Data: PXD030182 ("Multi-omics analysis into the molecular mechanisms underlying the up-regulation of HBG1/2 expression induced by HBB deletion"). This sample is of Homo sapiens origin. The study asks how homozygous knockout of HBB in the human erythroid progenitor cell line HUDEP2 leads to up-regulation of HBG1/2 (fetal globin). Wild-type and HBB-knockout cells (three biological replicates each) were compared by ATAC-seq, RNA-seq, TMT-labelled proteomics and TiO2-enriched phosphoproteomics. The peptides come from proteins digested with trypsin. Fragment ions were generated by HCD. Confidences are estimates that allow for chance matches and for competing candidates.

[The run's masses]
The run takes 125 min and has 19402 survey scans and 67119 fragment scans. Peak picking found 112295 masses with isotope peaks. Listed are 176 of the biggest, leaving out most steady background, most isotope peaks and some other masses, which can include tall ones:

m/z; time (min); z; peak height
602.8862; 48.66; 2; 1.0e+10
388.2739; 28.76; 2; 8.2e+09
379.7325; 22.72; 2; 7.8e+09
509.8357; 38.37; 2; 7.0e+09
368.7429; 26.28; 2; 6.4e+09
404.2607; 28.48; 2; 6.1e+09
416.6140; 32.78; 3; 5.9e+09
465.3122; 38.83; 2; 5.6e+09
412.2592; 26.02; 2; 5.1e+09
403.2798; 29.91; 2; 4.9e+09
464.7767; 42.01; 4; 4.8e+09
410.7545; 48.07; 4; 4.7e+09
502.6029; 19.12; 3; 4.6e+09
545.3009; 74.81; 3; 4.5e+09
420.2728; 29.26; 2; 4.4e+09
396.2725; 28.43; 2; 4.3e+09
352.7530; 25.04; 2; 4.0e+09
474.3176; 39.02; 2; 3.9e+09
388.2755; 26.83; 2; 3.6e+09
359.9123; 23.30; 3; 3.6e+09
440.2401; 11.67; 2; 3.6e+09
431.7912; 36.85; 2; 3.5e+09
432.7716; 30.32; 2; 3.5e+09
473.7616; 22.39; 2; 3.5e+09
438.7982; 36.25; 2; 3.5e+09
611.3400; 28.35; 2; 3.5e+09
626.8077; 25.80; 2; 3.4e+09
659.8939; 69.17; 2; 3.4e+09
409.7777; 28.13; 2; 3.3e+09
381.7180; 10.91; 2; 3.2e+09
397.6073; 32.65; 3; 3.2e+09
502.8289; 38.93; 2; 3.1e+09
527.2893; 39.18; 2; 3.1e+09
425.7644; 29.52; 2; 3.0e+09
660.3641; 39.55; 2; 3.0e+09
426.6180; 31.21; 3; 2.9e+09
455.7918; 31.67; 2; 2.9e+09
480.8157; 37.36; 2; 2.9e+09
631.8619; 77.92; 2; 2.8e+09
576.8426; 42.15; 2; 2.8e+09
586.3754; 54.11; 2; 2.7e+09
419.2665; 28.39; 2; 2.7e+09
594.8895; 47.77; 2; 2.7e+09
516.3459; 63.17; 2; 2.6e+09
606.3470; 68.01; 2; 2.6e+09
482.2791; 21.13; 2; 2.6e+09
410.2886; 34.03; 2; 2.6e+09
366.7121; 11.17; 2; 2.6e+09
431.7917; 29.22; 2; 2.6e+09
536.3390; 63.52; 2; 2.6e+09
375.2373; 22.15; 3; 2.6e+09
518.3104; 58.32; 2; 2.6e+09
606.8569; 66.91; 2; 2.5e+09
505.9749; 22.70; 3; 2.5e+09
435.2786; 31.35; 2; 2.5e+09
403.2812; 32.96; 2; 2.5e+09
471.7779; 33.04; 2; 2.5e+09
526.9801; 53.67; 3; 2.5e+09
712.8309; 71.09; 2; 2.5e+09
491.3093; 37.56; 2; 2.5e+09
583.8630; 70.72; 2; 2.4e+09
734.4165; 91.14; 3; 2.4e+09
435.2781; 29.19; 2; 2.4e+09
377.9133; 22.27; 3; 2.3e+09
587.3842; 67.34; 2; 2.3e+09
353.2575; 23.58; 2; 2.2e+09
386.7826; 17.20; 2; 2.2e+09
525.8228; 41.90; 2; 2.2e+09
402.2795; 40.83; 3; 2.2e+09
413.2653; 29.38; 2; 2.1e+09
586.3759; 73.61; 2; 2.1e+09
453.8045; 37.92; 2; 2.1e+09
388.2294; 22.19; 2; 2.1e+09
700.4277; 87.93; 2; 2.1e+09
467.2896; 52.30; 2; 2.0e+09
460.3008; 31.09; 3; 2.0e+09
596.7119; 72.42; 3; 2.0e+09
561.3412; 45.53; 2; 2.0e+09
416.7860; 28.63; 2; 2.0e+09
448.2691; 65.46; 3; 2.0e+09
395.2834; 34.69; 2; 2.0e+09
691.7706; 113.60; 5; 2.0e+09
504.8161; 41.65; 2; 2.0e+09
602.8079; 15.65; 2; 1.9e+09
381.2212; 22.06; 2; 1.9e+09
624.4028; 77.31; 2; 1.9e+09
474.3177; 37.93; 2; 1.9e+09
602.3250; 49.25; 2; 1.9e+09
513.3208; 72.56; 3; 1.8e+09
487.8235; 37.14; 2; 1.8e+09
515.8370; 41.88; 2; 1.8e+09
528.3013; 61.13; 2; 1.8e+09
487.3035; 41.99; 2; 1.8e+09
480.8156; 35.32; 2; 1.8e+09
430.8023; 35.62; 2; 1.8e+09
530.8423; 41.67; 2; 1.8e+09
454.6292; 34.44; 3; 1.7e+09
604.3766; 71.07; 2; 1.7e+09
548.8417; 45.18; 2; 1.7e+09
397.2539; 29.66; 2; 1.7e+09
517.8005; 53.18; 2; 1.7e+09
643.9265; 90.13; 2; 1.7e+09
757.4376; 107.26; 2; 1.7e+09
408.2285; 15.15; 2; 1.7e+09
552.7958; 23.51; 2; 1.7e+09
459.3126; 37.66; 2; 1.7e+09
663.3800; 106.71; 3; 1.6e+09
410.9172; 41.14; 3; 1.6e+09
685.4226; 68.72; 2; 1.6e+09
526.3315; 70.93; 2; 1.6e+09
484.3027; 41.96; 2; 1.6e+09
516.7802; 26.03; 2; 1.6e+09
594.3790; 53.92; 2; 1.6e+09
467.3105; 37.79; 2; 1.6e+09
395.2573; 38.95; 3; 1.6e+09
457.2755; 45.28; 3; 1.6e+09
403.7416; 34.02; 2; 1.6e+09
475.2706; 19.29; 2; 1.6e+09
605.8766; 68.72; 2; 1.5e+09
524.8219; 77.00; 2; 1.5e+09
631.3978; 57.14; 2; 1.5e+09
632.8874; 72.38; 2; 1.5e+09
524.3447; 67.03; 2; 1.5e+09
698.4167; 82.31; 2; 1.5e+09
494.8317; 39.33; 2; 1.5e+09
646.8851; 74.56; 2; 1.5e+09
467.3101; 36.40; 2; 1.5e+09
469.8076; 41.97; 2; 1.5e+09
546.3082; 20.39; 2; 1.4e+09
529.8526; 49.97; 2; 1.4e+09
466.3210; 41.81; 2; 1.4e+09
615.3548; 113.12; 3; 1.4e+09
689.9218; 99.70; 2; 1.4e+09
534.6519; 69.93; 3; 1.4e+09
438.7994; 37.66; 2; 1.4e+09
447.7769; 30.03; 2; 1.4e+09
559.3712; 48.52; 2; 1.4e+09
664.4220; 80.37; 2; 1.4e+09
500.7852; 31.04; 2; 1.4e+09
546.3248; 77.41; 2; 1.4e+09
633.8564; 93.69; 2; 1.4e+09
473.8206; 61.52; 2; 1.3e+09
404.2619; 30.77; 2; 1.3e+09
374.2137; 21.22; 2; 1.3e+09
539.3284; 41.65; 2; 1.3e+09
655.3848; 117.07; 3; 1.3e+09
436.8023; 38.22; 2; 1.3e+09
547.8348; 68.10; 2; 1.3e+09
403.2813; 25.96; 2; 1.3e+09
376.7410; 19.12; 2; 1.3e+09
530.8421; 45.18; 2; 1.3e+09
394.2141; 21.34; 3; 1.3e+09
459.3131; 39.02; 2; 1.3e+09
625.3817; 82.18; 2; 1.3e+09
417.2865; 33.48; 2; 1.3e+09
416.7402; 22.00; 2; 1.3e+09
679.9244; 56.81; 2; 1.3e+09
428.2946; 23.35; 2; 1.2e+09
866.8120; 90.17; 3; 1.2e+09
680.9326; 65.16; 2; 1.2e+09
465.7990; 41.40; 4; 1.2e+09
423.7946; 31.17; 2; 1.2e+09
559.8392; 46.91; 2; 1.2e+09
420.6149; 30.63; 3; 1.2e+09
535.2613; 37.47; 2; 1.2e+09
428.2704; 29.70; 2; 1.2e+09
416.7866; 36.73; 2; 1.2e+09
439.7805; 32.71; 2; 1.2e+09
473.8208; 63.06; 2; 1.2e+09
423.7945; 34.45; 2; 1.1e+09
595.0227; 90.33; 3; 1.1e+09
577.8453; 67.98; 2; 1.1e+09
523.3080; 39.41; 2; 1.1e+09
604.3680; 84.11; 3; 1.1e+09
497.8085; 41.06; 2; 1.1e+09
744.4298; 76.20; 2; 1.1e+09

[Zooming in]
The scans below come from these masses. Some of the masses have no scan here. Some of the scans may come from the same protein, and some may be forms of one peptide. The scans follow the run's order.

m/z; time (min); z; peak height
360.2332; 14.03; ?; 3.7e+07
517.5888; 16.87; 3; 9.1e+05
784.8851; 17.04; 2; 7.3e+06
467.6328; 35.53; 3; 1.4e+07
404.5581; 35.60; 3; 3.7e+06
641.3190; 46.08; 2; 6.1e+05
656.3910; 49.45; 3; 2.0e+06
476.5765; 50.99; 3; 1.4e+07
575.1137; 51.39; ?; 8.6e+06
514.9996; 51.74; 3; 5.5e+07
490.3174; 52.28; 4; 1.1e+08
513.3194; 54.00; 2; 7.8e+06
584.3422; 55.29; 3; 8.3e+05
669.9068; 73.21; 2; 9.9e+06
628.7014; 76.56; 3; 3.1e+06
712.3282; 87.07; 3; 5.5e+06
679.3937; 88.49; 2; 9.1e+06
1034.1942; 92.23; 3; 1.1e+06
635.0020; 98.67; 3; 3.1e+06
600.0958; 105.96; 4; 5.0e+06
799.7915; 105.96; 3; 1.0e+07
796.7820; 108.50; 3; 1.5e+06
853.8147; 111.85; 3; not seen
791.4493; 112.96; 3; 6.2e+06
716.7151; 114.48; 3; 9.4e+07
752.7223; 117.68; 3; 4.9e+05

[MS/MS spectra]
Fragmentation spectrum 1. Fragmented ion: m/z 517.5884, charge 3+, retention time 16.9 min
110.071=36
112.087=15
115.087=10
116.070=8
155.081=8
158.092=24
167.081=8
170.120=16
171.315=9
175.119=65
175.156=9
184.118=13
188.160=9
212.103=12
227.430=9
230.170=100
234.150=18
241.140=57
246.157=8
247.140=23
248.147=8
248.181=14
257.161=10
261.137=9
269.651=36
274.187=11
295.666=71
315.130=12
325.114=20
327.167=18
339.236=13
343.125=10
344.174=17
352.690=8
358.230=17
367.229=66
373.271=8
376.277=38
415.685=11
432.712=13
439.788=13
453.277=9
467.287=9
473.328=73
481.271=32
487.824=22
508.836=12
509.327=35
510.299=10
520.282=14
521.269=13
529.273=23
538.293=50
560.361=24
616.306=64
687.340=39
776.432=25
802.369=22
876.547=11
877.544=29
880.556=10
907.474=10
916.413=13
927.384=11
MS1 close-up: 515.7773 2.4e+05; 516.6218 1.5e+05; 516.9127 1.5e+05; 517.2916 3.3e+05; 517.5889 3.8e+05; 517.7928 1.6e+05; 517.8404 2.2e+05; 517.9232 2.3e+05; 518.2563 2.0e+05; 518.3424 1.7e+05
Fragment annotation: 175.12 (y(1) +R), 274.19 (y(2) +V), 529.27 (y(5) +DGT(-h2o)), 616.31 (y(6) +S), 687.34 (y(7) +A), 344.17 (y(7)(2+)), 802.37 (y(8) +D), 916.41 (y(9) +N), 367.23 (b(1) +(tmt)-H), 184.12 (b(1)(2+)), 481.27 (b(2) +N), 241.14 (b(2)(2+)), 538.29 (b(3) +G), 269.65 (b(3)(2+)), 432.71 (b(6)(2+) +PND), 158.09 (y(1)-NH3), 257.16 (y(2)-NH3), 520.28 (b(3)-H2O), 521.27 (b(3)-NH3), 261.14 (b(3)-NH3(2+)), 339.24 (a(1)), 453.28 (a(2)), 510.30 (a(3)), 155.08 (int(GP)), 212.10 (int(PN)), 343.13 (int(SDGT(-h2o))), 110.07 (Imm-H), 112.09 (Imm-R-NH3), 230.17 (cleaved tag)
Proposed peptide: (tmt)-HNGPNDASDGT(-h2o)VR 50%; else (tmt)-HNGPNDASD(-h2o)GTVR 35%; else something else 15%
From: Heterogeneous nuclear ribonucleoprotein H3 (HNRNPH3, P31942)

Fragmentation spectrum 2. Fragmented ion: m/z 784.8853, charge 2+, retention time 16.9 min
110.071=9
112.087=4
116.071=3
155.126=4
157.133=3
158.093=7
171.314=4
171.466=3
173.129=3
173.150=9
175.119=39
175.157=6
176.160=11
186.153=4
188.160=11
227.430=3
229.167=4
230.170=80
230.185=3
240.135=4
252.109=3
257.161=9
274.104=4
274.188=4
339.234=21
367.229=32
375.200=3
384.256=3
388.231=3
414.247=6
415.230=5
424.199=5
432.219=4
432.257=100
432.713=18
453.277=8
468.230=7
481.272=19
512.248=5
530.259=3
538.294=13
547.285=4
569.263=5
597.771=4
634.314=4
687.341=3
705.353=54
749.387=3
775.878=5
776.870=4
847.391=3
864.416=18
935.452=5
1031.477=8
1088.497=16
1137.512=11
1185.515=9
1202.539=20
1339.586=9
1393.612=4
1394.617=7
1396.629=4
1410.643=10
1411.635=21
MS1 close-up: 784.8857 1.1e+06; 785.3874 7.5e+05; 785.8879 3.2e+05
Fragment annotation: 175.12 (y(1) +R), 274.19 (y(2) +V), 432.26 (y(4) +GT), 547.29 (y(5) +D), 634.31 (y(6) +S), 705.35 (y(7) +A), 1031.48 (y(10) +PND), 1088.50 (y(11) +G), 1202.54 (y(12) +N), 367.23 (b(1) +(tmt)-H), 481.27 (b(2) +N), 538.29 (b(3) +G), 749.39 (b(5) +PN), 864.42 (b(6) +D), 432.71 (b(6)(2+)), 935.45 (b(7) +A), 468.23 (b(7)(2+)), 1137.51 (b(9) +SD), 569.26 (b(9)(2+)), 597.77 (b(10)(2+) +G), 158.09 (y(1)-NH3), 257.16 (y(2)-NH3), 414.25 (y(4)-H2O), 415.23 (y(4)-NH3), 530.26 (y(5)-NH3), 687.34 (y(7)-H2O), 1185.52 (y(12)-NH3), 847.39 (b(6)-NH3), 424.20 (b(6)-NH3(2+)), 339.23 (a(1)), 453.28 (a(2)), 775.88 (prec-H2O(2+)), 274.10 (int(DAS)), 110.07 (Imm-H), 112.09 (Imm-R-NH3), 230.17 (cleaved tag)
Proposed peptide: (tmt)-HNGPNDASDGTVR 99%
From: Heterogeneous nuclear ribonucleoprotein H3 (HNRNPH3, P31942)

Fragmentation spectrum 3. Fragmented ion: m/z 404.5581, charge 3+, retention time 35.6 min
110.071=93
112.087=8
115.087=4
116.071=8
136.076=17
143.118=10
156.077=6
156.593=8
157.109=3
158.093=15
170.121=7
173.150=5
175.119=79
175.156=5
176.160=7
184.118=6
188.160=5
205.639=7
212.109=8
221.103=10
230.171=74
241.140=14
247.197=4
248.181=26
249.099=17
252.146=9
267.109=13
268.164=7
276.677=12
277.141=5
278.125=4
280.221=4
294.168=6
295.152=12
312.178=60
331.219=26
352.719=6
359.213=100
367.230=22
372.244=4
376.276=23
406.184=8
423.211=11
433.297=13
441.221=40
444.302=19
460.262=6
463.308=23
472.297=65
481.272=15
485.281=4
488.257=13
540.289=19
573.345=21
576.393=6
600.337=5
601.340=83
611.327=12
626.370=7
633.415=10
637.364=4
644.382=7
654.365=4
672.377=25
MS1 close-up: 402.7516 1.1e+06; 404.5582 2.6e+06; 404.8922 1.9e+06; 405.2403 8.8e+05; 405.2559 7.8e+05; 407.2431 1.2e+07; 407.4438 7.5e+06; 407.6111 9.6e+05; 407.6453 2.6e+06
Fragment annotation: 175.12 (y(1) +R), 312.18 (y(2) +H), 156.59 (y(2)(2+)), 441.22 (y(3) +E), 540.29 (y(4) +V), 611.33 (y(5) +A), 359.21 (b(1) +(tmt)-E), 472.30 (b(2) +L), 601.34 (b(3) +E), 672.38 (b(4) +A), 157.11 (y(1)-H2O), 158.09 (y(1)-NH3), 294.17 (y(2)-H2O), 295.15 (y(2)-NH3), 423.21 (y(3)-H2O), 212.11 (y(3)-H2O(2+)), 654.37 (b(4)-H2O), 331.22 (a(1)), 444.30 (a(2)), 573.35 (a(3)), 644.38 (a(4)), 249.10 (int(EH-H2O)), 267.11 (int(EH)), 110.07 (Imm-H), 112.09 (Imm-R-NH3), 230.17 (cleaved tag)
Proposed peptide: (tmt)-ELEAVEHR 99%
From: Protein DGCR6L (DGCR6L, Q9BY27) (or a close relative)

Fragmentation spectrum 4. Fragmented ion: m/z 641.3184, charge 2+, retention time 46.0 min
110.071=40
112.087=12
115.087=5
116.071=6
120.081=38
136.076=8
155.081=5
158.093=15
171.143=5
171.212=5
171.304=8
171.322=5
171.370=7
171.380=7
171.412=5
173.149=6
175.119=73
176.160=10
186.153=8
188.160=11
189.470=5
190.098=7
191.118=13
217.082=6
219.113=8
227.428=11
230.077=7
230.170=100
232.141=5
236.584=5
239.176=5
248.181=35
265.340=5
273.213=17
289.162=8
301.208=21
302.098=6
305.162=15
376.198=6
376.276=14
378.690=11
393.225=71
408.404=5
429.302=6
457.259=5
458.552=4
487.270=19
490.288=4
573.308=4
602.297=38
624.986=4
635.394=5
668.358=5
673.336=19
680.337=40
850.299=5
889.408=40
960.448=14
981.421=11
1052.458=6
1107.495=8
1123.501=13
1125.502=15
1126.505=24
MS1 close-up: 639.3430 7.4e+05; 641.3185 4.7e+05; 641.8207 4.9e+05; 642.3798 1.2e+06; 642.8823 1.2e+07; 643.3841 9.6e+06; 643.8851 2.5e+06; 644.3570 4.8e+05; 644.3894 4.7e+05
Fragment annotation: 175.12 (y(1) +R), 393.23 (y(3) +AF), 680.34 (y(6) +ATD), 981.42 (y(9) +GED), 301.21 (b(1) +(tmt)-A), 487.27 (b(3) +GE), 602.30 (b(4) +D), 673.34 (b(5) +A), 889.41 (b(7) +TD), 960.45 (b(8) +A), 158.09 (y(1)-NH3), 305.16 (y(2)-NH3), 376.20 (y(3)-NH3), 273.21 (a(1)), 191.12 (int(AF-CO)), 217.08 (int(TD)), 219.11 (int(AF)), 302.10 (int(GED)), 112.09 (Imm-R-NH3), 120.08 (Imm-F), 230.17 (cleaved tag)
Proposed peptide: (tmt)-AGEDATDAFR 99%
From: Acyl-CoA 6-desaturase (FADS2, O95864)

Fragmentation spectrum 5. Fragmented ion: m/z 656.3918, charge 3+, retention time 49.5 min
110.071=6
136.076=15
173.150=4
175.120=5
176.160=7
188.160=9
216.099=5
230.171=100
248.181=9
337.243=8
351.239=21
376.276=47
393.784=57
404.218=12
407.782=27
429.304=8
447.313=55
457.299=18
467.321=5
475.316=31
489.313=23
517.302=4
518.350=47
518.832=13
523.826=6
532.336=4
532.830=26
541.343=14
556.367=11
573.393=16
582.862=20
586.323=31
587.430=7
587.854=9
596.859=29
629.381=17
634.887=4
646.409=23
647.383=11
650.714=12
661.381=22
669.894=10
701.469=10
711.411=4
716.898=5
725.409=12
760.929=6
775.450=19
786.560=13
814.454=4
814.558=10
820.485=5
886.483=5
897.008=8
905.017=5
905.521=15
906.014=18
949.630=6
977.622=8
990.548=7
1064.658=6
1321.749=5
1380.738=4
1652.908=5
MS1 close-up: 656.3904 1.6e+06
Fragment annotation: 376.28 (y(1) +K(tmt)), 447.31 (y(2) +A), 518.35 (y(3) +A), 646.41 (y(4) +Q), 775.45 (y(5) +E), 990.55 (y(7) +SQ), 1380.74 (y(11)), 587.43 (b(1) +(tmt)-K(tmt)), 701.47 (b(3) +GG), 351.24 (b(3)(2+)), 814.56 (b(4) +L), 407.78 (b(4)(2+)), 977.62 (b(5) +Y), 489.31 (b(5)(2+)), 1064.66 (b(6) +S), 532.83 (b(6)(2+)), 596.86 (b(7)(2+) +Q), 1321.75 (b(8) +E), 661.38 (b(8)(2+)), 725.41 (b(9)(2+) +Q), 760.93 (b(10)(2+) +A), 429.30 (y(2)-H2O), 629.38 (y(4)-NH3), 886.48 (y(6)-NH3), 523.83 (b(6)-H2O(2+)), 587.85 (b(7)-H2O(2+)), 716.90 (b(9)-NH3(2+)), 786.56 (a(4)), 949.63 (a(5)), 650.71 (prec-NH3(3+)), 216.10 (int(SQ)), 136.08 (Imm-Y), 230.17 (cleaved tag)
Proposed peptide: (tmt)-K(tmt)GGLYSQEQAAK(tmt) 99%
From: Guanine nucleotide-binding protein-like 3-like protein (GNL3L, Q9NVN8)

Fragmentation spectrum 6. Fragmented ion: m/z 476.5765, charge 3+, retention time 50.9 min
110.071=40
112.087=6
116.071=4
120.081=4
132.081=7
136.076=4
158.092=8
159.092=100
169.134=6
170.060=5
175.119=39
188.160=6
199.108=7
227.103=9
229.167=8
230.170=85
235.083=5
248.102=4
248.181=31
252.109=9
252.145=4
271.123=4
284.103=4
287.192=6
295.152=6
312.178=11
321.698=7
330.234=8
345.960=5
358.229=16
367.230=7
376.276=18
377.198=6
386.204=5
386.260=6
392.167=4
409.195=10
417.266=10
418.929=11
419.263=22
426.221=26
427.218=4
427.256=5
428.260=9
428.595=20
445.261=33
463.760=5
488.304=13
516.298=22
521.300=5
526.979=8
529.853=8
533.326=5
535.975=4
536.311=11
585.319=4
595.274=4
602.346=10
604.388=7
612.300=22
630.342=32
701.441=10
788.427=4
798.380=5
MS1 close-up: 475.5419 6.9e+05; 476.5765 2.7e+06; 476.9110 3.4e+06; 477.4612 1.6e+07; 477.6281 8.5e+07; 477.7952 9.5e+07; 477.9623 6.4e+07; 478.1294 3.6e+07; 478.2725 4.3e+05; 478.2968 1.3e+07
Fragment annotation: 175.12 (y(1) +R), 312.18 (y(2) +H), 426.22 (y(3) +N), 612.30 (y(4) +W), 798.38 (y(5) +W), 287.19 (b(1) +(tmt)-G), 358.23 (b(2) +A), 445.26 (b(3) +S), 516.30 (b(4) +A), 630.34 (b(5) +N), 158.09 (y(1)-NH3), 295.15 (y(2)-NH3), 409.20 (y(3)-NH3), 595.27 (y(4)-NH3), 427.26 (b(3)-H2O), 330.23 (a(2)), 417.27 (a(3)), 488.30 (a(4)), 602.35 (a(5)), 252.11 (int(NH)), 110.07 (Imm-H), 112.09 (Imm-R-NH3), 159.09 (Imm-W), 230.17 (cleaved tag)
Proposed peptide: (tmt)-GASANWWNHR 99%
From: Acyl-CoA 6-desaturase (FADS2, O95864)

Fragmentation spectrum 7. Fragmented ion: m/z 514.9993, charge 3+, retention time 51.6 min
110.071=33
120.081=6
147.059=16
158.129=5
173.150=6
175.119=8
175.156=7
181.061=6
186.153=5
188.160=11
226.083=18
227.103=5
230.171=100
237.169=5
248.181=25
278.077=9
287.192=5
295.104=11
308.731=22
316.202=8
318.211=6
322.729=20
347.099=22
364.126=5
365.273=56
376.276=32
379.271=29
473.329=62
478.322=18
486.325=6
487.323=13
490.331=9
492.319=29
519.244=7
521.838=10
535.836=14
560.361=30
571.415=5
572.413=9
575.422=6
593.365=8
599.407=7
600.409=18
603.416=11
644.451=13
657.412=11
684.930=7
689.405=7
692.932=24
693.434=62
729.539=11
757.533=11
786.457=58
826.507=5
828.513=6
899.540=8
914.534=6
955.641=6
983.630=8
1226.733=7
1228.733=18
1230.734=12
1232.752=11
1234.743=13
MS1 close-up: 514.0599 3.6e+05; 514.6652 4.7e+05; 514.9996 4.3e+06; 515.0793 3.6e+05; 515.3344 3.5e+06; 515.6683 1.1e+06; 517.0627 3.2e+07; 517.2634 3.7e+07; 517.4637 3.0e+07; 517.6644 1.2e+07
Fragment annotation: 376.28 (y(1) +K(tmt)), 473.33 (y(2) +P), 237.17 (y(2)(2+)), 560.36 (y(3) +S), 689.41 (y(4) +E), 786.46 (y(5) +P), 899.54 (y(6) +L), 287.19 (b(1) +(tmt)-G), 644.45 (b(2) +K(tmt)), 322.73 (b(2)(2+)), 757.53 (b(3) +L), 379.27 (b(3)(2+)), 983.63 (b(5) +PE), 492.32 (b(5)(2+)), 535.84 (b(6)(2+) +S), 729.54 (a(3)), 955.64 (a(5)), 230.17 (cleaved tag)
Proposed peptide: (tmt)-GK(tmt)LPESPK(tmt) 99%
From: Nucleolar transcription factor 1 (UBTF, P17480)

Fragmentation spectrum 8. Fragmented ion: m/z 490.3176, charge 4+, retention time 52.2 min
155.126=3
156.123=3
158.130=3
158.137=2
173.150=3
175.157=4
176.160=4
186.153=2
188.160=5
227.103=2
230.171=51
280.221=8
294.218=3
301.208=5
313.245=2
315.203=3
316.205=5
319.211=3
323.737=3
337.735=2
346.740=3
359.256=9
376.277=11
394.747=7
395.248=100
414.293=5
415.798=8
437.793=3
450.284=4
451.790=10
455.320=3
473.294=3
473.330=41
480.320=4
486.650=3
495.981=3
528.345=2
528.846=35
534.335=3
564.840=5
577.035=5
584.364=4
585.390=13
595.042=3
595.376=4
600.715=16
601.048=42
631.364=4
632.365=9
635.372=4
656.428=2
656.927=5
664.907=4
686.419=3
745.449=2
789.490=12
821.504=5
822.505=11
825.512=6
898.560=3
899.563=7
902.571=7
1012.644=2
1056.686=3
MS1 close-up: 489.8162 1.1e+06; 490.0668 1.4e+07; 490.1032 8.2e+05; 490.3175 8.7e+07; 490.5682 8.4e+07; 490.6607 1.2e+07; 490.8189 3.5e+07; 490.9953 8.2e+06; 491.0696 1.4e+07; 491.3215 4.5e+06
Fragment annotation: 376.28 (y(1) +K(tmt)), 473.33 (y(2) +P), 415.80 (y(3)(2+) +K(tmt)), 480.32 (y(4)(2+) +E), 1056.69 (y(5) +P), 528.85 (y(5)(2+)), 585.39 (y(6)(2+) +I), 686.42 (y(8)(2+) +SD), 294.22 (b(1)(2+) +(tmt)-K(tmt)), 337.74 (b(2)(2+) +S), 789.49 (b(3) +D), 395.25 (b(3)(2+)), 902.57 (b(4) +I), 451.79 (b(4)(2+)), 564.84 (b(6)(2+) +PE), 495.98 (b(7)(3+) +K(tmt)), 455.32 (y(2)-H2O), 227.10 (int(PE)), 584.36 (int(PEK(tmt))), 230.17 (cleaved tag)
Proposed peptide: (tmt)-K(tmt)SDIPEK(tmt)PK(tmt) 99%
From: Nucleolar transcription factor 1 (UBTF, P17480)

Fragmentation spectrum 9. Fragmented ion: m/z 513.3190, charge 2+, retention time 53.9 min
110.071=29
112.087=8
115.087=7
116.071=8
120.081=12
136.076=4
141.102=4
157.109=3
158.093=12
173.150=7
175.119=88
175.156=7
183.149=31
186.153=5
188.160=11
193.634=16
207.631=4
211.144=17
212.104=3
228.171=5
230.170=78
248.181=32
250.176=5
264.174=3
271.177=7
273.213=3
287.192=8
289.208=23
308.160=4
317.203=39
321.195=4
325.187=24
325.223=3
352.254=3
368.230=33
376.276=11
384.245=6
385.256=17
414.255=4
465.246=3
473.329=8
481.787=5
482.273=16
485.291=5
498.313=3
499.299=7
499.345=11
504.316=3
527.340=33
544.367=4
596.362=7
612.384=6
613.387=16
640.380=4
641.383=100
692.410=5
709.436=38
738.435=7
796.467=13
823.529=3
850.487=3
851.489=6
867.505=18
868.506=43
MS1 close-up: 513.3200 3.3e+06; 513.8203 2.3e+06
Fragment annotation: 175.12 (y(1) +R), 385.26 (y(3) +PI), 499.30 (y(4) +N), 612.38 (y(5) +L), 709.44 (y(6) +P), 317.20 (b(1) +(tmt)-S), 414.26 (b(2) +P), 527.34 (b(3) +L), 641.38 (b(4) +N), 738.44 (b(5) +P), 157.11 (y(1)-H2O), 158.09 (y(1)-NH3), 271.18 (y(2)-NH3), 368.23 (y(3)-NH3), 482.27 (y(4)-NH3), 692.41 (y(6)-NH3), 289.21 (a(1)), 499.35 (a(3)), 613.39 (a(4)), 504.32 (prec-H2O(2+)), 183.15 (int(PL-CO)), 211.14 (int(PL)), 212.10 (int(NP)), 325.19 (int(PLN)), 112.09 (Imm-R-NH3), 230.17 (cleaved tag)
Proposed peptide: (tmt)-SPLNPIR 99%
From: Heterogeneous nuclear ribonucleoprotein H3 (HNRNPH3, P31942)

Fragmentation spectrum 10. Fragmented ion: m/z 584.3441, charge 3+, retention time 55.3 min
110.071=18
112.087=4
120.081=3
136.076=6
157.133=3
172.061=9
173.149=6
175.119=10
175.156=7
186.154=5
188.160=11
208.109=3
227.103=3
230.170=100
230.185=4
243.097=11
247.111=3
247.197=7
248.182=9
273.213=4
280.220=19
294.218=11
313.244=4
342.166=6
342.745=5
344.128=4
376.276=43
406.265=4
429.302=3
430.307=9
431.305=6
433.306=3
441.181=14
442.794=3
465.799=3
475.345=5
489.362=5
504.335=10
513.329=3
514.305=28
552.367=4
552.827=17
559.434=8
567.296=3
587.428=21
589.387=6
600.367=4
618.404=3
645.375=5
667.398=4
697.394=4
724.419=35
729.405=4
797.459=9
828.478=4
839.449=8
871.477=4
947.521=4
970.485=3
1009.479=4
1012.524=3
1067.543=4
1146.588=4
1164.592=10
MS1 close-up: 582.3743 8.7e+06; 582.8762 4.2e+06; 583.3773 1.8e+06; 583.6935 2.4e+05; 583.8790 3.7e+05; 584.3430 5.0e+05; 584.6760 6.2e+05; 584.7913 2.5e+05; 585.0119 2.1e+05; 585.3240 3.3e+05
Fragment annotation: 376.28 (y(1) +K(tmt)), 504.34 (y(2) +Q), 667.40 (y(3) +Y), 724.42 (y(4) +G), 839.45 (y(5) +N(deam)), 970.49 (y(6) +M), 1067.54 (y(7) +P), 1164.59 (y(8) +P), 587.43 (b(1) +(tmt)-K(tmt)), 294.22 (b(1)(2+)), 342.75 (b(2)(2+) +P), 514.31 (b(5)(2+) +PMN(deam)), 559.43 (a(1)), 344.13 (int(PMN(deam))), 441.18 (int(PPMN(deam))), 136.08 (Imm-Y), 230.17 (cleaved tag)
Proposed peptide: (tmt)-K(tmt)PPMN(deam)GYQK(tmt) 99%
From: Nucleolar transcription factor 1 (UBTF, P17480) (or a close relative)

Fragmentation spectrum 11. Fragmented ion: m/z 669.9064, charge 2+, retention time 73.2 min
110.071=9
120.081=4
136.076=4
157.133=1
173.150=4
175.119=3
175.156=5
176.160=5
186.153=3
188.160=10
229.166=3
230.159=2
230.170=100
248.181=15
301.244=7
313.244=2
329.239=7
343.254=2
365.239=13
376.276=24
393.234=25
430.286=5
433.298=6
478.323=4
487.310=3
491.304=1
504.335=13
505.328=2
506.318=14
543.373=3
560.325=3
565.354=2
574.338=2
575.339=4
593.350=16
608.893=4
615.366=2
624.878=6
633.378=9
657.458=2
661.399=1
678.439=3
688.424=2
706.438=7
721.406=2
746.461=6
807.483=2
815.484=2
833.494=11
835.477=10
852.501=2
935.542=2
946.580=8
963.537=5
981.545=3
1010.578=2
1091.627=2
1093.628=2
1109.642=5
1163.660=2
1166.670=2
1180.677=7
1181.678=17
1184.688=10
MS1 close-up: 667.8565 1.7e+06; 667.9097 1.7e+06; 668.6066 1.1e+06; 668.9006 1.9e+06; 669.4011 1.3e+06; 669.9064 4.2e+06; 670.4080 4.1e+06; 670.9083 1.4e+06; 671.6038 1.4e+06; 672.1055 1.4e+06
Fragment annotation: 376.28 (y(1) +K(tmt)), 504.34 (y(2) +Q), 633.38 (y(3) +E), 746.46 (y(4) +L), 833.49 (y(5) +S), 946.58 (y(6) +L), 393.23 (b(1) +(tmt)-Y), 506.32 (b(2) +L), 593.35 (b(3) +S), 706.44 (b(4) +L), 835.48 (b(5) +E), 963.54 (b(6) +Q), 487.31 (y(2)-NH3), 615.37 (y(3)-H2O), 815.48 (y(5)-H2O), 575.34 (b(3)-H2O), 688.42 (b(4)-H2O), 365.24 (a(1)), 478.32 (a(2)), 565.35 (a(3)), 678.44 (a(4)), 807.48 (a(5)), 935.54 (a(6)), 661.40 (prec-NH3(2+)), 136.08 (Imm-Y), 230.17 (cleaved tag)
Proposed peptide: (tmt)-YLSLEQK(tmt) 99%
From: Early endosome antigen 1 (EEA1, Q15075)

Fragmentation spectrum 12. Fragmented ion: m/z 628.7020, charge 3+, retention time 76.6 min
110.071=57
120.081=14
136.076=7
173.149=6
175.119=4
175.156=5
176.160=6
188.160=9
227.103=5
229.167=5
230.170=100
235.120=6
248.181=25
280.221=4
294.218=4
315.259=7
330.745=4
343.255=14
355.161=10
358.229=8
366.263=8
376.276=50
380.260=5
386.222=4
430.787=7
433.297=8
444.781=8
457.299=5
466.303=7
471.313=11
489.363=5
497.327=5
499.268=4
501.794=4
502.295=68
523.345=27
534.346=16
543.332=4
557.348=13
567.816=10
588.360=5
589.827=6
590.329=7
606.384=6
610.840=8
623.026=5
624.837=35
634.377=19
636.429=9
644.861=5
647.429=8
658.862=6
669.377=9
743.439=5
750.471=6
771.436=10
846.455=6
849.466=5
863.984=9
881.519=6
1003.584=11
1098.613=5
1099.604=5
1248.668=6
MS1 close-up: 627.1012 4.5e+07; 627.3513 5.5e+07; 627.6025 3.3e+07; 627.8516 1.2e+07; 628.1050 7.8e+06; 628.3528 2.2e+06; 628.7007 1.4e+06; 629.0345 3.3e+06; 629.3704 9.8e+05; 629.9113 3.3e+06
Fragment annotation: 376.28 (y(1) +K(tmt)), 523.35 (y(2) +F), 636.43 (y(3) +L), 750.47 (y(4) +N), 881.52 (y(5) +M), 294.22 (b(1)(2+) +(tmt)-K(tmt)), 380.26 (b(3)(2+) +TA), 444.78 (b(4)(2+) +E), 1003.58 (b(5) +D), 502.30 (b(5)(2+)), 567.82 (b(6)(2+) +M), 1248.67 (b(7) +N), 624.84 (b(7)(2+)), 623.03 (prec-NH3(3+)), 120.08 (Imm-F), 230.17 (cleaved tag)
Proposed peptide: (tmt)-K(tmt)TAEDMNLFK(tmt) 99%
From: Acyl-CoA 6-desaturase (FADS2, O95864)

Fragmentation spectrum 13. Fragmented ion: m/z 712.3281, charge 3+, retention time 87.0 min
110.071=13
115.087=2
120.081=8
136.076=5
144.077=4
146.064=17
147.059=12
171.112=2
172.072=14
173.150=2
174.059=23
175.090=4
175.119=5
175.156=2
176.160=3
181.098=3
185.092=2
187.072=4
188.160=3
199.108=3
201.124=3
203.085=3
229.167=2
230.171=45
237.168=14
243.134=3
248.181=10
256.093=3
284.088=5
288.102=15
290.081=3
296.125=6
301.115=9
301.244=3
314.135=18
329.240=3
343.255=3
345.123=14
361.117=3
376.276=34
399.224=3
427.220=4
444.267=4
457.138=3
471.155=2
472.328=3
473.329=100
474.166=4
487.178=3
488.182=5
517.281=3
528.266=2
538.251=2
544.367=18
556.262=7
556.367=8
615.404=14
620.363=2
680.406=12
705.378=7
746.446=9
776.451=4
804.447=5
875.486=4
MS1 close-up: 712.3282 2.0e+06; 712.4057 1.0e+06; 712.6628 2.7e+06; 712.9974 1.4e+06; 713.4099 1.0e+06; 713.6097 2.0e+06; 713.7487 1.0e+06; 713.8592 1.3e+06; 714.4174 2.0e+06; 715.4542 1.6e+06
Fragment annotation: 376.28 (y(1) +K[+229.1629]), 473.33 (y(2) +P), 237.17 (y(2)(2+)), 544.37 (y(3) +A), 615.40 (y(4) +A), 746.45 (y(5) +M), 875.49 (y(6) +E), 174.06 (b(1) +[+42.0106]-M), 288.10 (b(2) +N), 345.12 (b(3) +G), 474.17 (b(4) +E), 457.14 (b(4)-NH3), 146.06 (a(1)), 144.08 (int(NG-CO)), 171.11 (int(PT-CO)), 172.07 (int(NG)), 175.09 (int(MA-CO)), 181.10 (int(PT-H2O)), 187.07 (int(GE)), 199.11 (int(PT)), 203.09 (int(MA)), 243.13 (int(LE)), 290.08 (int(DC[+71.0371])), 296.13 (int(PTD-H2O)), 301.12 (int(NGE)), 314.14 (int(PTD)), 361.12 (int(ADC[+71.0371])), 427.22 (int(PTDL)), 488.18 (int(DC[+71.0371]PT)), 556.26 (int(PTDLE)), 230.17 (cleaved tag)
Proposed peptide: [+42.0106]-MNGEADC[+71.0371]PTDLEMAAPK[+229.1629] 90%
From: Nucleolar transcription factor 1 (UBTF, P17480)

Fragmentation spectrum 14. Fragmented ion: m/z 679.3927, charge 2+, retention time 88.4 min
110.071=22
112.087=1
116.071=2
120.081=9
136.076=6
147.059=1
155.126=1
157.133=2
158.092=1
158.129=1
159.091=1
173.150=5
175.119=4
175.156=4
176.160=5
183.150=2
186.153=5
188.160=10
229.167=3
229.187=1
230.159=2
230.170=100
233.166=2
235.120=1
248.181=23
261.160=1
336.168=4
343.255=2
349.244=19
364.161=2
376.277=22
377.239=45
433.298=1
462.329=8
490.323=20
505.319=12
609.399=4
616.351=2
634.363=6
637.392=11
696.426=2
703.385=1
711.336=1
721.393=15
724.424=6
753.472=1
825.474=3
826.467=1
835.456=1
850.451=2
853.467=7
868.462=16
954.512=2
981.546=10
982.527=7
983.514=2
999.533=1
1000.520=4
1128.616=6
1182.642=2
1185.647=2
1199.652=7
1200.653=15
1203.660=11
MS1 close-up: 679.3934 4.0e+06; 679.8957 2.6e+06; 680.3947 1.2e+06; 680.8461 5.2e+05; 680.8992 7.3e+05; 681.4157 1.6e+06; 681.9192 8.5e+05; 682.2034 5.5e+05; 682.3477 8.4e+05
Fragment annotation: 376.28 (y(1) +K(tmt)), 505.32 (y(2) +E), 634.36 (y(3) +E), 721.39 (y(4) +S), 868.46 (y(5) +F), 981.55 (y(6) +I), 377.24 (b(1) +(tmt)-F), 490.32 (b(2) +I), 637.39 (b(3) +F), 724.42 (b(4) +S), 853.47 (b(5) +E), 616.35 (y(3)-H2O), 703.39 (y(4)-H2O), 850.45 (y(5)-H2O), 835.46 (b(5)-H2O), 349.24 (a(1)), 462.33 (a(2)), 609.40 (a(3)), 696.43 (a(4)), 825.47 (a(5)), 233.17 (int(IF-CO)), 261.16 (int(IF)), 120.08 (Imm-F), 230.17 (cleaved tag)
Proposed peptide: (tmt)-FIFSEEK(tmt) 99%
From: Nucleolar transcription factor 1 (UBTF, P17480)

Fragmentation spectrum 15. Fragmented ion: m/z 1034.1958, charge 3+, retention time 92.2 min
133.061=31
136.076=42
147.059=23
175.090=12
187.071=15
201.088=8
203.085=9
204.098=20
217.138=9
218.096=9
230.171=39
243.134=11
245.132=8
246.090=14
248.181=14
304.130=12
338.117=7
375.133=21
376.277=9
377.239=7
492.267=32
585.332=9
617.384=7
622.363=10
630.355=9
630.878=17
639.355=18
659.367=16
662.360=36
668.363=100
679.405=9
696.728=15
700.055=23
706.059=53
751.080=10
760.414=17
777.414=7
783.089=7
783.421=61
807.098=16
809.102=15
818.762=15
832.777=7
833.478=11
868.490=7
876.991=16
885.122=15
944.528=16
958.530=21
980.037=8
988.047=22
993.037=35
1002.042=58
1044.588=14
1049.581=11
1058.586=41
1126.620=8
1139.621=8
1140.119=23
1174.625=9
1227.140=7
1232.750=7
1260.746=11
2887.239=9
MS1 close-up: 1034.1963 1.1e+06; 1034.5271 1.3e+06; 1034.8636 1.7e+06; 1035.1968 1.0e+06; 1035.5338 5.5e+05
Fragment annotation: 133.06 (y(1) +N), 204.10 (y(2) +A), 377.24 (b(1) +[+229.1629]-F), 492.27 (b(2) +D), 1260.75 (b(7)), 630.88 (b(7)(2+)), 679.41 (b(8)(2+) +P), 833.48 (b(11)(2+) +PPN), 876.99 (b(12)(2+) +S), 958.53 (b(13)(2+) +Y), 1002.04 (b(14)(2+) +S), 1058.59 (b(15)(2+) +L), 1140.12 (b(16)(2+) +Y), 1227.14 (b(17)(2+) +C[+71.0371]), 187.07 (y(2)-NH3), 622.36 (b(7)-NH3(2+)), 993.04 (b(14)-H2O(2+)), 1049.58 (b(15)-H2O(2+)), 1232.75 (a(7)), 375.13 (int(C[+71.0371]AE)), 136.08 (Imm-Y), 230.17 (cleaved tag)
Proposed peptide: [+229.1629]-FDGRPTK[+229.1629]PPPNSYSLYC[+71.0371]AELMAN 90%
From: Nucleolar transcription factor 1 (UBTF, P17480)

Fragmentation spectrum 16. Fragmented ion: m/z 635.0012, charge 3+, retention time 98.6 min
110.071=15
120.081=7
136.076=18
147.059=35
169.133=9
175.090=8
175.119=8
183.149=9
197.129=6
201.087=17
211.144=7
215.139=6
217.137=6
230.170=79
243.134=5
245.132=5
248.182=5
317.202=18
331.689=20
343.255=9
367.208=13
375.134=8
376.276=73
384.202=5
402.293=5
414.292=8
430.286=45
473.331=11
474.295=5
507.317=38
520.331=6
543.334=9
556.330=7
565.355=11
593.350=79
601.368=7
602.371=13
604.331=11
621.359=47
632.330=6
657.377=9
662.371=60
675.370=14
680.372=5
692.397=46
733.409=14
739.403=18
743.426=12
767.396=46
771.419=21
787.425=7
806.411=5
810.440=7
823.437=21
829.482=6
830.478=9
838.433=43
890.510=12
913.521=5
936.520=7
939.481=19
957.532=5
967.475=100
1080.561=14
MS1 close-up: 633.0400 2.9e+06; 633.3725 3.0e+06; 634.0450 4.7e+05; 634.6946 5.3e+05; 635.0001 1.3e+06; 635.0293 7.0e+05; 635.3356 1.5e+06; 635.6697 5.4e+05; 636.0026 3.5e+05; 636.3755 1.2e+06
Fragment annotation: 376.28 (y(1) +K[+229.1629]), 507.32 (y(2) +M), 621.36 (y(3) +N), 692.40 (y(4) +A), 823.44 (y(5) +M), 936.52 (y(6) +L), 317.20 (b(1) +[+229.1629]-S), 430.29 (b(2) +L), 593.35 (b(3) +Y), 767.40 (b(4) +C[+71.0371]), 838.43 (b(5) +A), 967.48 (b(6) +E), 1080.56 (b(7) +L), 604.33 (y(3)-NH3), 675.37 (y(4)-NH3), 806.41 (y(5)-NH3), 402.29 (a(2)), 565.36 (a(3)), 739.40 (a(4)), 810.44 (a(5)), 939.48 (a(6)), 201.09 (int(AE)), 215.14 (int(EL-CO)), 217.14 (int(LM-CO)), 243.13 (int(EL)), 245.13 (int(LM)), 375.13 (int(C[+71.0371]AE)), 136.08 (Imm-Y), 230.17 (cleaved tag)
Proposed peptide: [+229.1629]-SLYC[+71.0371]AELMANMK[+229.1629] 90%
From: Nucleolar transcription factor 1 (UBTF, P17480)

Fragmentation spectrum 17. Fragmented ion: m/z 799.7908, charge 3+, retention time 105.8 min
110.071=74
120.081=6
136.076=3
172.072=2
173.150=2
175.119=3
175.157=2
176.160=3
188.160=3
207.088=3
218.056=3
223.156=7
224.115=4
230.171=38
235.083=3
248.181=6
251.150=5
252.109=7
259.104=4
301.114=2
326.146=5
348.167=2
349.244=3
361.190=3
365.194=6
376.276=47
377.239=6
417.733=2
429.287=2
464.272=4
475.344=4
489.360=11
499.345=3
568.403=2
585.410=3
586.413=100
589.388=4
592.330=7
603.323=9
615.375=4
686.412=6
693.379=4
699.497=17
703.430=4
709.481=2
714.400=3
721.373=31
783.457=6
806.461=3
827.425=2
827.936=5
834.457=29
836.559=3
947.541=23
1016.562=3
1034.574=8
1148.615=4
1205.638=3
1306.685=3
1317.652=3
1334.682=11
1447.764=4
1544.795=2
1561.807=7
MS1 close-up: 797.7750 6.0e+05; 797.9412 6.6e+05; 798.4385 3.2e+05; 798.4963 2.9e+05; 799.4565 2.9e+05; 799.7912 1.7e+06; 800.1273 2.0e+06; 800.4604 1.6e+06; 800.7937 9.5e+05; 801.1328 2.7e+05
Fragment annotation: 376.28 (y(1) +K(tmt)), 489.36 (y(2) +L), 586.41 (y(3) +P), 699.50 (y(4) +L), 836.56 (y(5) +H), 377.24 (b(1) +(tmt)-F), 464.27 (b(2) +S), 592.33 (b(3) +Q), 721.37 (b(4) +E), 834.46 (b(5) +L), 947.54 (b(6) +L), 1034.57 (b(7) +S), 1148.62 (b(8) +N), 1205.64 (b(9) +G), 1334.68 (b(10) +E), 1447.76 (b(11) +L), 1561.81 (b(12) +N), 568.40 (y(3)-H2O), 1016.56 (b(7)-H2O), 1317.65 (b(10)-NH3), 1544.80 (b(12)-NH3), 349.24 (a(1)), 693.38 (a(4)), 806.46 (a(5)), 1306.69 (a(10)), 172.07 (int(NG)), 223.16 (int(HL-CO)), 224.12 (int(NH-CO)), 251.15 (int(HL)), 252.11 (int(NH)), 259.10 (int(SNG)), 301.11 (int(NGE)), 365.19 (int(LNH)), 110.07 (Imm-H), 120.08 (Imm-F), 230.17 (cleaved tag)
Proposed peptide: (tmt)-FSQELLSNGELNHLPLK(tmt) 99%
From: Nucleolar transcription factor 1 (UBTF, P17480)

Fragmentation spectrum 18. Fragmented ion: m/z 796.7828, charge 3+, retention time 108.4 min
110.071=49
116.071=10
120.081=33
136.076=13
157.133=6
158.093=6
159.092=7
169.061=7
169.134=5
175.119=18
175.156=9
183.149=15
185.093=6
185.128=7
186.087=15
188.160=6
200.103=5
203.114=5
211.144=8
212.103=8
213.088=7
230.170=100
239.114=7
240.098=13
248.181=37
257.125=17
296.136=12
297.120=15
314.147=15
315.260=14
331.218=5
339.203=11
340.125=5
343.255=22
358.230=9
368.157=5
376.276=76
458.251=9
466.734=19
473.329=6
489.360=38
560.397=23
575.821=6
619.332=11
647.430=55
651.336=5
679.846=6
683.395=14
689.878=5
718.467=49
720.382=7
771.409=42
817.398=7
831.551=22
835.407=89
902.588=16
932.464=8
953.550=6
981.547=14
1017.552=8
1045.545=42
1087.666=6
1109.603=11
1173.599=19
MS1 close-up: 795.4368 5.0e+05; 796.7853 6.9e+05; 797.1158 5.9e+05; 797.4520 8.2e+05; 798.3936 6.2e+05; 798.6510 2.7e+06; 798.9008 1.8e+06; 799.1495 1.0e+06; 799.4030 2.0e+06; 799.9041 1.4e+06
Fragment annotation: 376.28 (y(1) +K(tmt)), 489.36 (y(2) +L), 560.40 (y(3) +A), 647.43 (y(4) +S), 718.47 (y(5) +A), 831.55 (y(6) +L), 902.59 (y(7) +A), 1087.67 (y(9) +GQ), 343.26 (b(1) +(tmt)-I), 619.33 (b(3) +M(ox)E), 720.38 (b(4) +T), 835.41 (b(5) +D), 932.46 (b(6) +P), 1045.55 (b(7) +L), 1173.60 (b(8) +Q), 771.41 (b(5)-CH4SO), 817.40 (b(5)-H2O), 981.55 (b(7)-CH4SO), 1109.60 (b(8)-CH4SO), 315.26 (a(1)), 1017.55 (a(7)), 157.13 (int(AL-CO)), 158.09 (int(QG-CO)), 183.15 (int(PL-CO)), 185.09 (int(DP-CO)), 185.13 (int(AL)), 186.09 (int(QG)), 200.10 (int(QA)), 211.14 (int(PL)), 213.09 (int(DP)), 257.13 (int(QQ)), 314.15 (int(QQG)), 339.20 (int(PLQ)), 230.17 (cleaved tag)
Proposed peptide: (tmt)-IM(ox)ETDPLQQGQALASALK(tmt) 99%
From: Guanine nucleotide-binding protein-like 3-like protein (GNL3L, Q9NVN8)

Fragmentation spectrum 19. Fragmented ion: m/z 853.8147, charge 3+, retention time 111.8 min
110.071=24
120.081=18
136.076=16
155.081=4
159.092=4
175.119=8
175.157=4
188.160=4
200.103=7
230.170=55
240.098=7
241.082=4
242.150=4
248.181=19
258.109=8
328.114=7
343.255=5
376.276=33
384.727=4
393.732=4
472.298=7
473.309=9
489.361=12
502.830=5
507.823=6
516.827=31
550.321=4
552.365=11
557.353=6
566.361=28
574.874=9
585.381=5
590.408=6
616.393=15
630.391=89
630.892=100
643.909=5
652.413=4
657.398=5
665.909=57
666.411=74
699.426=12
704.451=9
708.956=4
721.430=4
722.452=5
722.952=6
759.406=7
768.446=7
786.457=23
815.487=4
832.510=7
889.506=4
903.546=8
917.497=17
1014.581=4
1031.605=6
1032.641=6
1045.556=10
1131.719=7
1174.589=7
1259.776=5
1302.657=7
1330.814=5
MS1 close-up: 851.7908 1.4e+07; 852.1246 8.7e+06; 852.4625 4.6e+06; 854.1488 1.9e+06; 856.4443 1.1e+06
Fragment annotation: 376.28 (y(1) +K(tmt)), 489.36 (y(2) +L), 590.41 (y(3) +T), 704.45 (y(4) +N), 832.51 (y(5) +Q), 903.55 (y(6) +A), 1031.61 (y(7) +Q), 343.26 (b(1) +(tmt)-L), 472.30 (b(2) +E), 585.38 (b(3) +L), 699.43 (b(4) +N), 786.46 (b(5) +S), 917.50 (b(6) +M), 1045.56 (b(7) +Q), 1174.59 (b(8) +E), 1302.66 (b(9) +Q), 815.49 (y(5)-NH3), 1014.58 (y(7)-NH3), 768.45 (b(5)-H2O), 889.51 (a(6)), 230.17 (cleaved tag)
Proposed peptide: (tmt)-LELNSMQEQLIQAQNTLK(tmt) 99%
From: Early endosome antigen 1 (EEA1, Q15075)

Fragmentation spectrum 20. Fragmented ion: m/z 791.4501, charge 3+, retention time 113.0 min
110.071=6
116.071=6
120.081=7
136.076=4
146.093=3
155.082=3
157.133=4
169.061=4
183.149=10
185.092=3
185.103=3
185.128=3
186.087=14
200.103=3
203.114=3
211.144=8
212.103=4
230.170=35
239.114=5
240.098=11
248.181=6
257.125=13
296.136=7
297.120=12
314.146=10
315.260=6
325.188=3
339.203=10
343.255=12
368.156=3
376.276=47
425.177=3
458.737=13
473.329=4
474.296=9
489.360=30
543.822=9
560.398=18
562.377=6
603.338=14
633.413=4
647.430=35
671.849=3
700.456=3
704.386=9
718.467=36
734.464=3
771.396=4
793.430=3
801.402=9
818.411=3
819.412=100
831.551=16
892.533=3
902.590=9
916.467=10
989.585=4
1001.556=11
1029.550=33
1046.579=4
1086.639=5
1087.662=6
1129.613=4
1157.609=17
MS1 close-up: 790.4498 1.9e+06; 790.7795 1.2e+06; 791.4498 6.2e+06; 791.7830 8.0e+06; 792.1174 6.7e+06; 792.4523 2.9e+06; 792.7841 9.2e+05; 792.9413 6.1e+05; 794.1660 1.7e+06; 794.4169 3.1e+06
Against scan 18, this peptide measures about 16.00 Da lighter. Recurring here: scan 18's y(1), y(2), y(3), y(4), y(5), y(6), y(7) and y(9). Shifted by that mass: scan 18's b(3) to 603.34, b(4) to 704.39, b(5) to 819.41, b(6) to 916.47, b(7) to 1029.55.
Fragment annotation: 376.28 (y(1) +K(tmt)), 489.36 (y(2) +L), 560.40 (y(3) +A), 647.43 (y(4) +S), 718.47 (y(5) +A), 831.55 (y(6) +L), 902.59 (y(7) +A), 1087.66 (y(9) +GQ), 343.26 (b(1) +(tmt)-I), 474.30 (b(2) +M), 603.34 (b(3) +E), 704.39 (b(4) +T), 819.41 (b(5) +D), 916.47 (b(6) +P), 1029.55 (b(7) +L), 1157.61 (b(8) +Q), 700.46 (y(5)-H2O), 801.40 (b(5)-H2O), 315.26 (a(1)), 1001.56 (a(7)), 1129.61 (a(8)), 157.13 (int(AL-CO)), 183.15 (int(PL-CO)), 185.13 (int(AL)), 186.09 (int(QG)), 200.10 (int(QA)), 211.14 (int(PL)), 257.13 (int(QQ)), 314.15 (int(QQG)), 339.20 (int(PLQ)), 230.17 (cleaved tag)
Proposed peptide: (tmt)-IMETDPLQQGQALASALK(tmt) 99%
From: Guanine nucleotide-binding protein-like 3-like protein (GNL3L, Q9NVN8)

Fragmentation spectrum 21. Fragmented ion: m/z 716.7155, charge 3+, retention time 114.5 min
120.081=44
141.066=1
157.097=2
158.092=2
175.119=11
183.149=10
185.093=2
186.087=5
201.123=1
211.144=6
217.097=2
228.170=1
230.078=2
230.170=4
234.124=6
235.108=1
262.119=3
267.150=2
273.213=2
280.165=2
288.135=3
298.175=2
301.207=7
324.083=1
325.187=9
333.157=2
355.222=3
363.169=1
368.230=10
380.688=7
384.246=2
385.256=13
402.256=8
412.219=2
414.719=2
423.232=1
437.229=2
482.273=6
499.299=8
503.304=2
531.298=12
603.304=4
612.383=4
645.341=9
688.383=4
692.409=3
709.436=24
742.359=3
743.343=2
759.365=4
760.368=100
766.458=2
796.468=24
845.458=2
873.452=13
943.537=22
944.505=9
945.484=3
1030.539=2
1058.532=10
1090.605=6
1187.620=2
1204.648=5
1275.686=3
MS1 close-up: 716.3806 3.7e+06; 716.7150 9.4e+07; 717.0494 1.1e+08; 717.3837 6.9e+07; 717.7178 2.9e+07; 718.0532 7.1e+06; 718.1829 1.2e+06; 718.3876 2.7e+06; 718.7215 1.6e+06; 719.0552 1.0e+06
Relative to scan 9, this peptide measures about 1122.50 Da heavier. Shared peaks include scan 9's y(1), y(3), y(4), y(5) and y(6).
Fragment annotation: 175.12 (y(1) +R), 385.26 (y(3) +PI), 499.30 (y(4) +N), 612.38 (y(5) +L), 709.44 (y(6) +P), 355.22 (y(6)(2+)), 796.47 (y(7) +S), 943.54 (y(8) +F), 1090.61 (y(9) +F), 1204.65 (y(10) +N), 1275.69 (y(11) +A), 301.21 (b(1) +(tmt)-A), 402.26 (b(2) +T), 531.30 (b(3) +E), 645.34 (b(4) +N), 760.37 (b(5) +D), 873.45 (b(6) +I), 1058.53 (b(8) +AN), 158.09 (y(1)-NH3), 368.23 (y(3)-NH3), 482.27 (y(4)-NH3), 692.41 (y(6)-NH3), 1187.62 (y(10)-NH3), 384.25 (b(2)-H2O), 742.36 (b(5)-H2O), 743.34 (b(5)-NH3), 273.21 (a(1)), 503.30 (a(3)), 845.46 (a(6)), 1030.54 (a(8)), 157.10 (int(SP-CO)), 183.15 (int(PL-CO)), 185.09 (int(SP)), 186.09 (int(AN)), 211.14 (int(PL)), 217.10 (int(FS-H2O)), 230.08 (int(ND)), 234.12 (int(NF-CO)), 235.11 (int(FS)), 262.12 (int(NF)), 280.17 (int(SPL-H2O)), 298.18 (int(SPL)), 325.19 (int(PLN)), 333.16 (int(ANF)), 412.22 (int(SPLN)), 120.08 (Imm-F), 230.17 (cleaved tag)
Proposed peptide: (tmt)-ATENDIANFFSPLNPIR 99%
From: Heterogeneous nuclear ribonucleoprotein H3 (HNRNPH3, P31942)

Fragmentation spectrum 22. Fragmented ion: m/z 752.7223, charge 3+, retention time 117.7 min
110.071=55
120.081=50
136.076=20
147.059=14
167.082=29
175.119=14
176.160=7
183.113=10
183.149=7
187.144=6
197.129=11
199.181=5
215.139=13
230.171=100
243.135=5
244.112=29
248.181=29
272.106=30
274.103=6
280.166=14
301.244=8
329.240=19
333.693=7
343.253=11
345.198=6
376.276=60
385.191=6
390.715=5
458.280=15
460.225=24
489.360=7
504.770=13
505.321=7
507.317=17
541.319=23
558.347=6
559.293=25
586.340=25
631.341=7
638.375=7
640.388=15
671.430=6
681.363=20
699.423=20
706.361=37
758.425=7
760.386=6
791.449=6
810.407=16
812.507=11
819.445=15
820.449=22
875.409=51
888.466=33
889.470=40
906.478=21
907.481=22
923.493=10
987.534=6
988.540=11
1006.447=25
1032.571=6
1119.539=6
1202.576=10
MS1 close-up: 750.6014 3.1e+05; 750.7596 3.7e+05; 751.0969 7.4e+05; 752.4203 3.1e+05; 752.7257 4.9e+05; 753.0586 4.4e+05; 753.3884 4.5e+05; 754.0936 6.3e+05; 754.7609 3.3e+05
Fragment annotation: 376.28 (y(1) +K[+229.1629]), 507.32 (y(2) +M), 681.36 (y(3) +C[+71.0371]), 810.41 (y(4) +E), 923.49 (y(5) +L), 631.34 (b(3) +[+229.1629]-WSQ), 760.39 (b(4) +E), 875.41 (b(5) +D), 1006.45 (b(6) +M), 1119.54 (b(7) +L), 1202.58 (b(8)-H2O), 230.17 (cleaved tag)
Proposed peptide: [+229.1629]-WSQEDMLTLLEC[+71.0371]MK[+229.1629] 90%
From: Nucleolar transcription factor 1 (UBTF, P17480)

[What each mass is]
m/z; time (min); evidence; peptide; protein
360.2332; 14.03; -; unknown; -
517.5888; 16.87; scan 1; (tmt)-HNGPNDASDGT(-h2o)VR (site uncertain); HNRNPH3
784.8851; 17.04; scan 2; (tmt)-HNGPNDASDGTVR; HNRNPH3
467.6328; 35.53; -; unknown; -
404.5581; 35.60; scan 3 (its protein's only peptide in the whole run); (tmt)-ELEAVEHR; DGCR6L (or a close relative) (rests on one peptide)
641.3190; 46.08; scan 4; (tmt)-AGEDATDAFR; FADS2
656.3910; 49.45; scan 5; (tmt)-K(tmt)GGLYSQEQAAK(tmt); GNL3L
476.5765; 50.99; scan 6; (tmt)-GASANWWNHR; FADS2
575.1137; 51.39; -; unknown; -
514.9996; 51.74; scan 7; (tmt)-GK(tmt)LPESPK(tmt); UBTF
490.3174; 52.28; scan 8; (tmt)-K(tmt)SDIPEK(tmt)PK(tmt); UBTF
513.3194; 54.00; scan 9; (tmt)-SPLNPIR; HNRNPH3
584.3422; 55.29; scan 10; (tmt)-K(tmt)PPMN(deam)GYQK(tmt); UBTF (or a close relative)
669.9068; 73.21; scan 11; (tmt)-YLSLEQK(tmt); EEA1
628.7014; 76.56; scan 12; (tmt)-K(tmt)TAEDMNLFK(tmt); FADS2
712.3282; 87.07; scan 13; [+42.0106]-MNGEADC[+71.0371]PTDLEMAAPK[+229.1629]; UBTF
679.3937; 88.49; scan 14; (tmt)-FIFSEEK(tmt); UBTF
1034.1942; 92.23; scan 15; [+229.1629]-FDGRPTK[+229.1629]PPPNSYSLYC[+71.0371]AELMAN; UBTF
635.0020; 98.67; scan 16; [+229.1629]-SLYC[+71.0371]AELMANMK[+229.1629]; UBTF
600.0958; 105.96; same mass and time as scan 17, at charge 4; (tmt)-FSQELLSNGELNHLPLK(tmt); UBTF
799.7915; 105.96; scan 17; (tmt)-FSQELLSNGELNHLPLK(tmt); UBTF
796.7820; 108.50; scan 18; (tmt)-IM(ox)ETDPLQQGQALASALK(tmt); GNL3L
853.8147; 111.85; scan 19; (tmt)-LELNSMQEQLIQAQNTLK(tmt); EEA1
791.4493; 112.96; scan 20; (tmt)-IMETDPLQQGQALASALK(tmt); GNL3L
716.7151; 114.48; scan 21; (tmt)-ATENDIANFFSPLNPIR; HNRNPH3
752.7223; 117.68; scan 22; [+229.1629]-WSQEDMLTLLEC[+71.0371]MK[+229.1629]; UBTF

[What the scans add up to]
- Scans 1, 2, 9 and 21: 3 peptides of Heterogeneous nuclear ribonucleoprotein H3 (HNRNPH3, P31942). These scans cover residues 7-19 and 206-222 of its 346 residues.
- Scans 4, 6 and 12: 3 peptides of Acyl-CoA 6-desaturase (FADS2, O95864). These scans cover residues 64-73, 118-127 and 207-216 of its 444 residues.
- Scans 5, 18 and 20: 2 peptides of Guanine nucleotide-binding protein-like 3-like protein (GNL3L, Q9NVN8). These scans cover residues 375-386 and 529-546 of its 582 residues.
- Scans 7, 8, 10, 13, 14, 15, 16, 17 and 22: 9 peptides of Nucleolar transcription factor 1 (UBTF, P17480). These scans cover residues 1-17, 22-35, 192-200, 293-317, 415-421, 479-486 and 569-594 of its 764 residues. 1 of the peptides could also come from a close relative.
- Scans 11 and 19: 2 peptides of Early endosome antigen 1 (EEA1, Q15075). These scans cover residues 718-724 and 931-948 of its 1411 residues.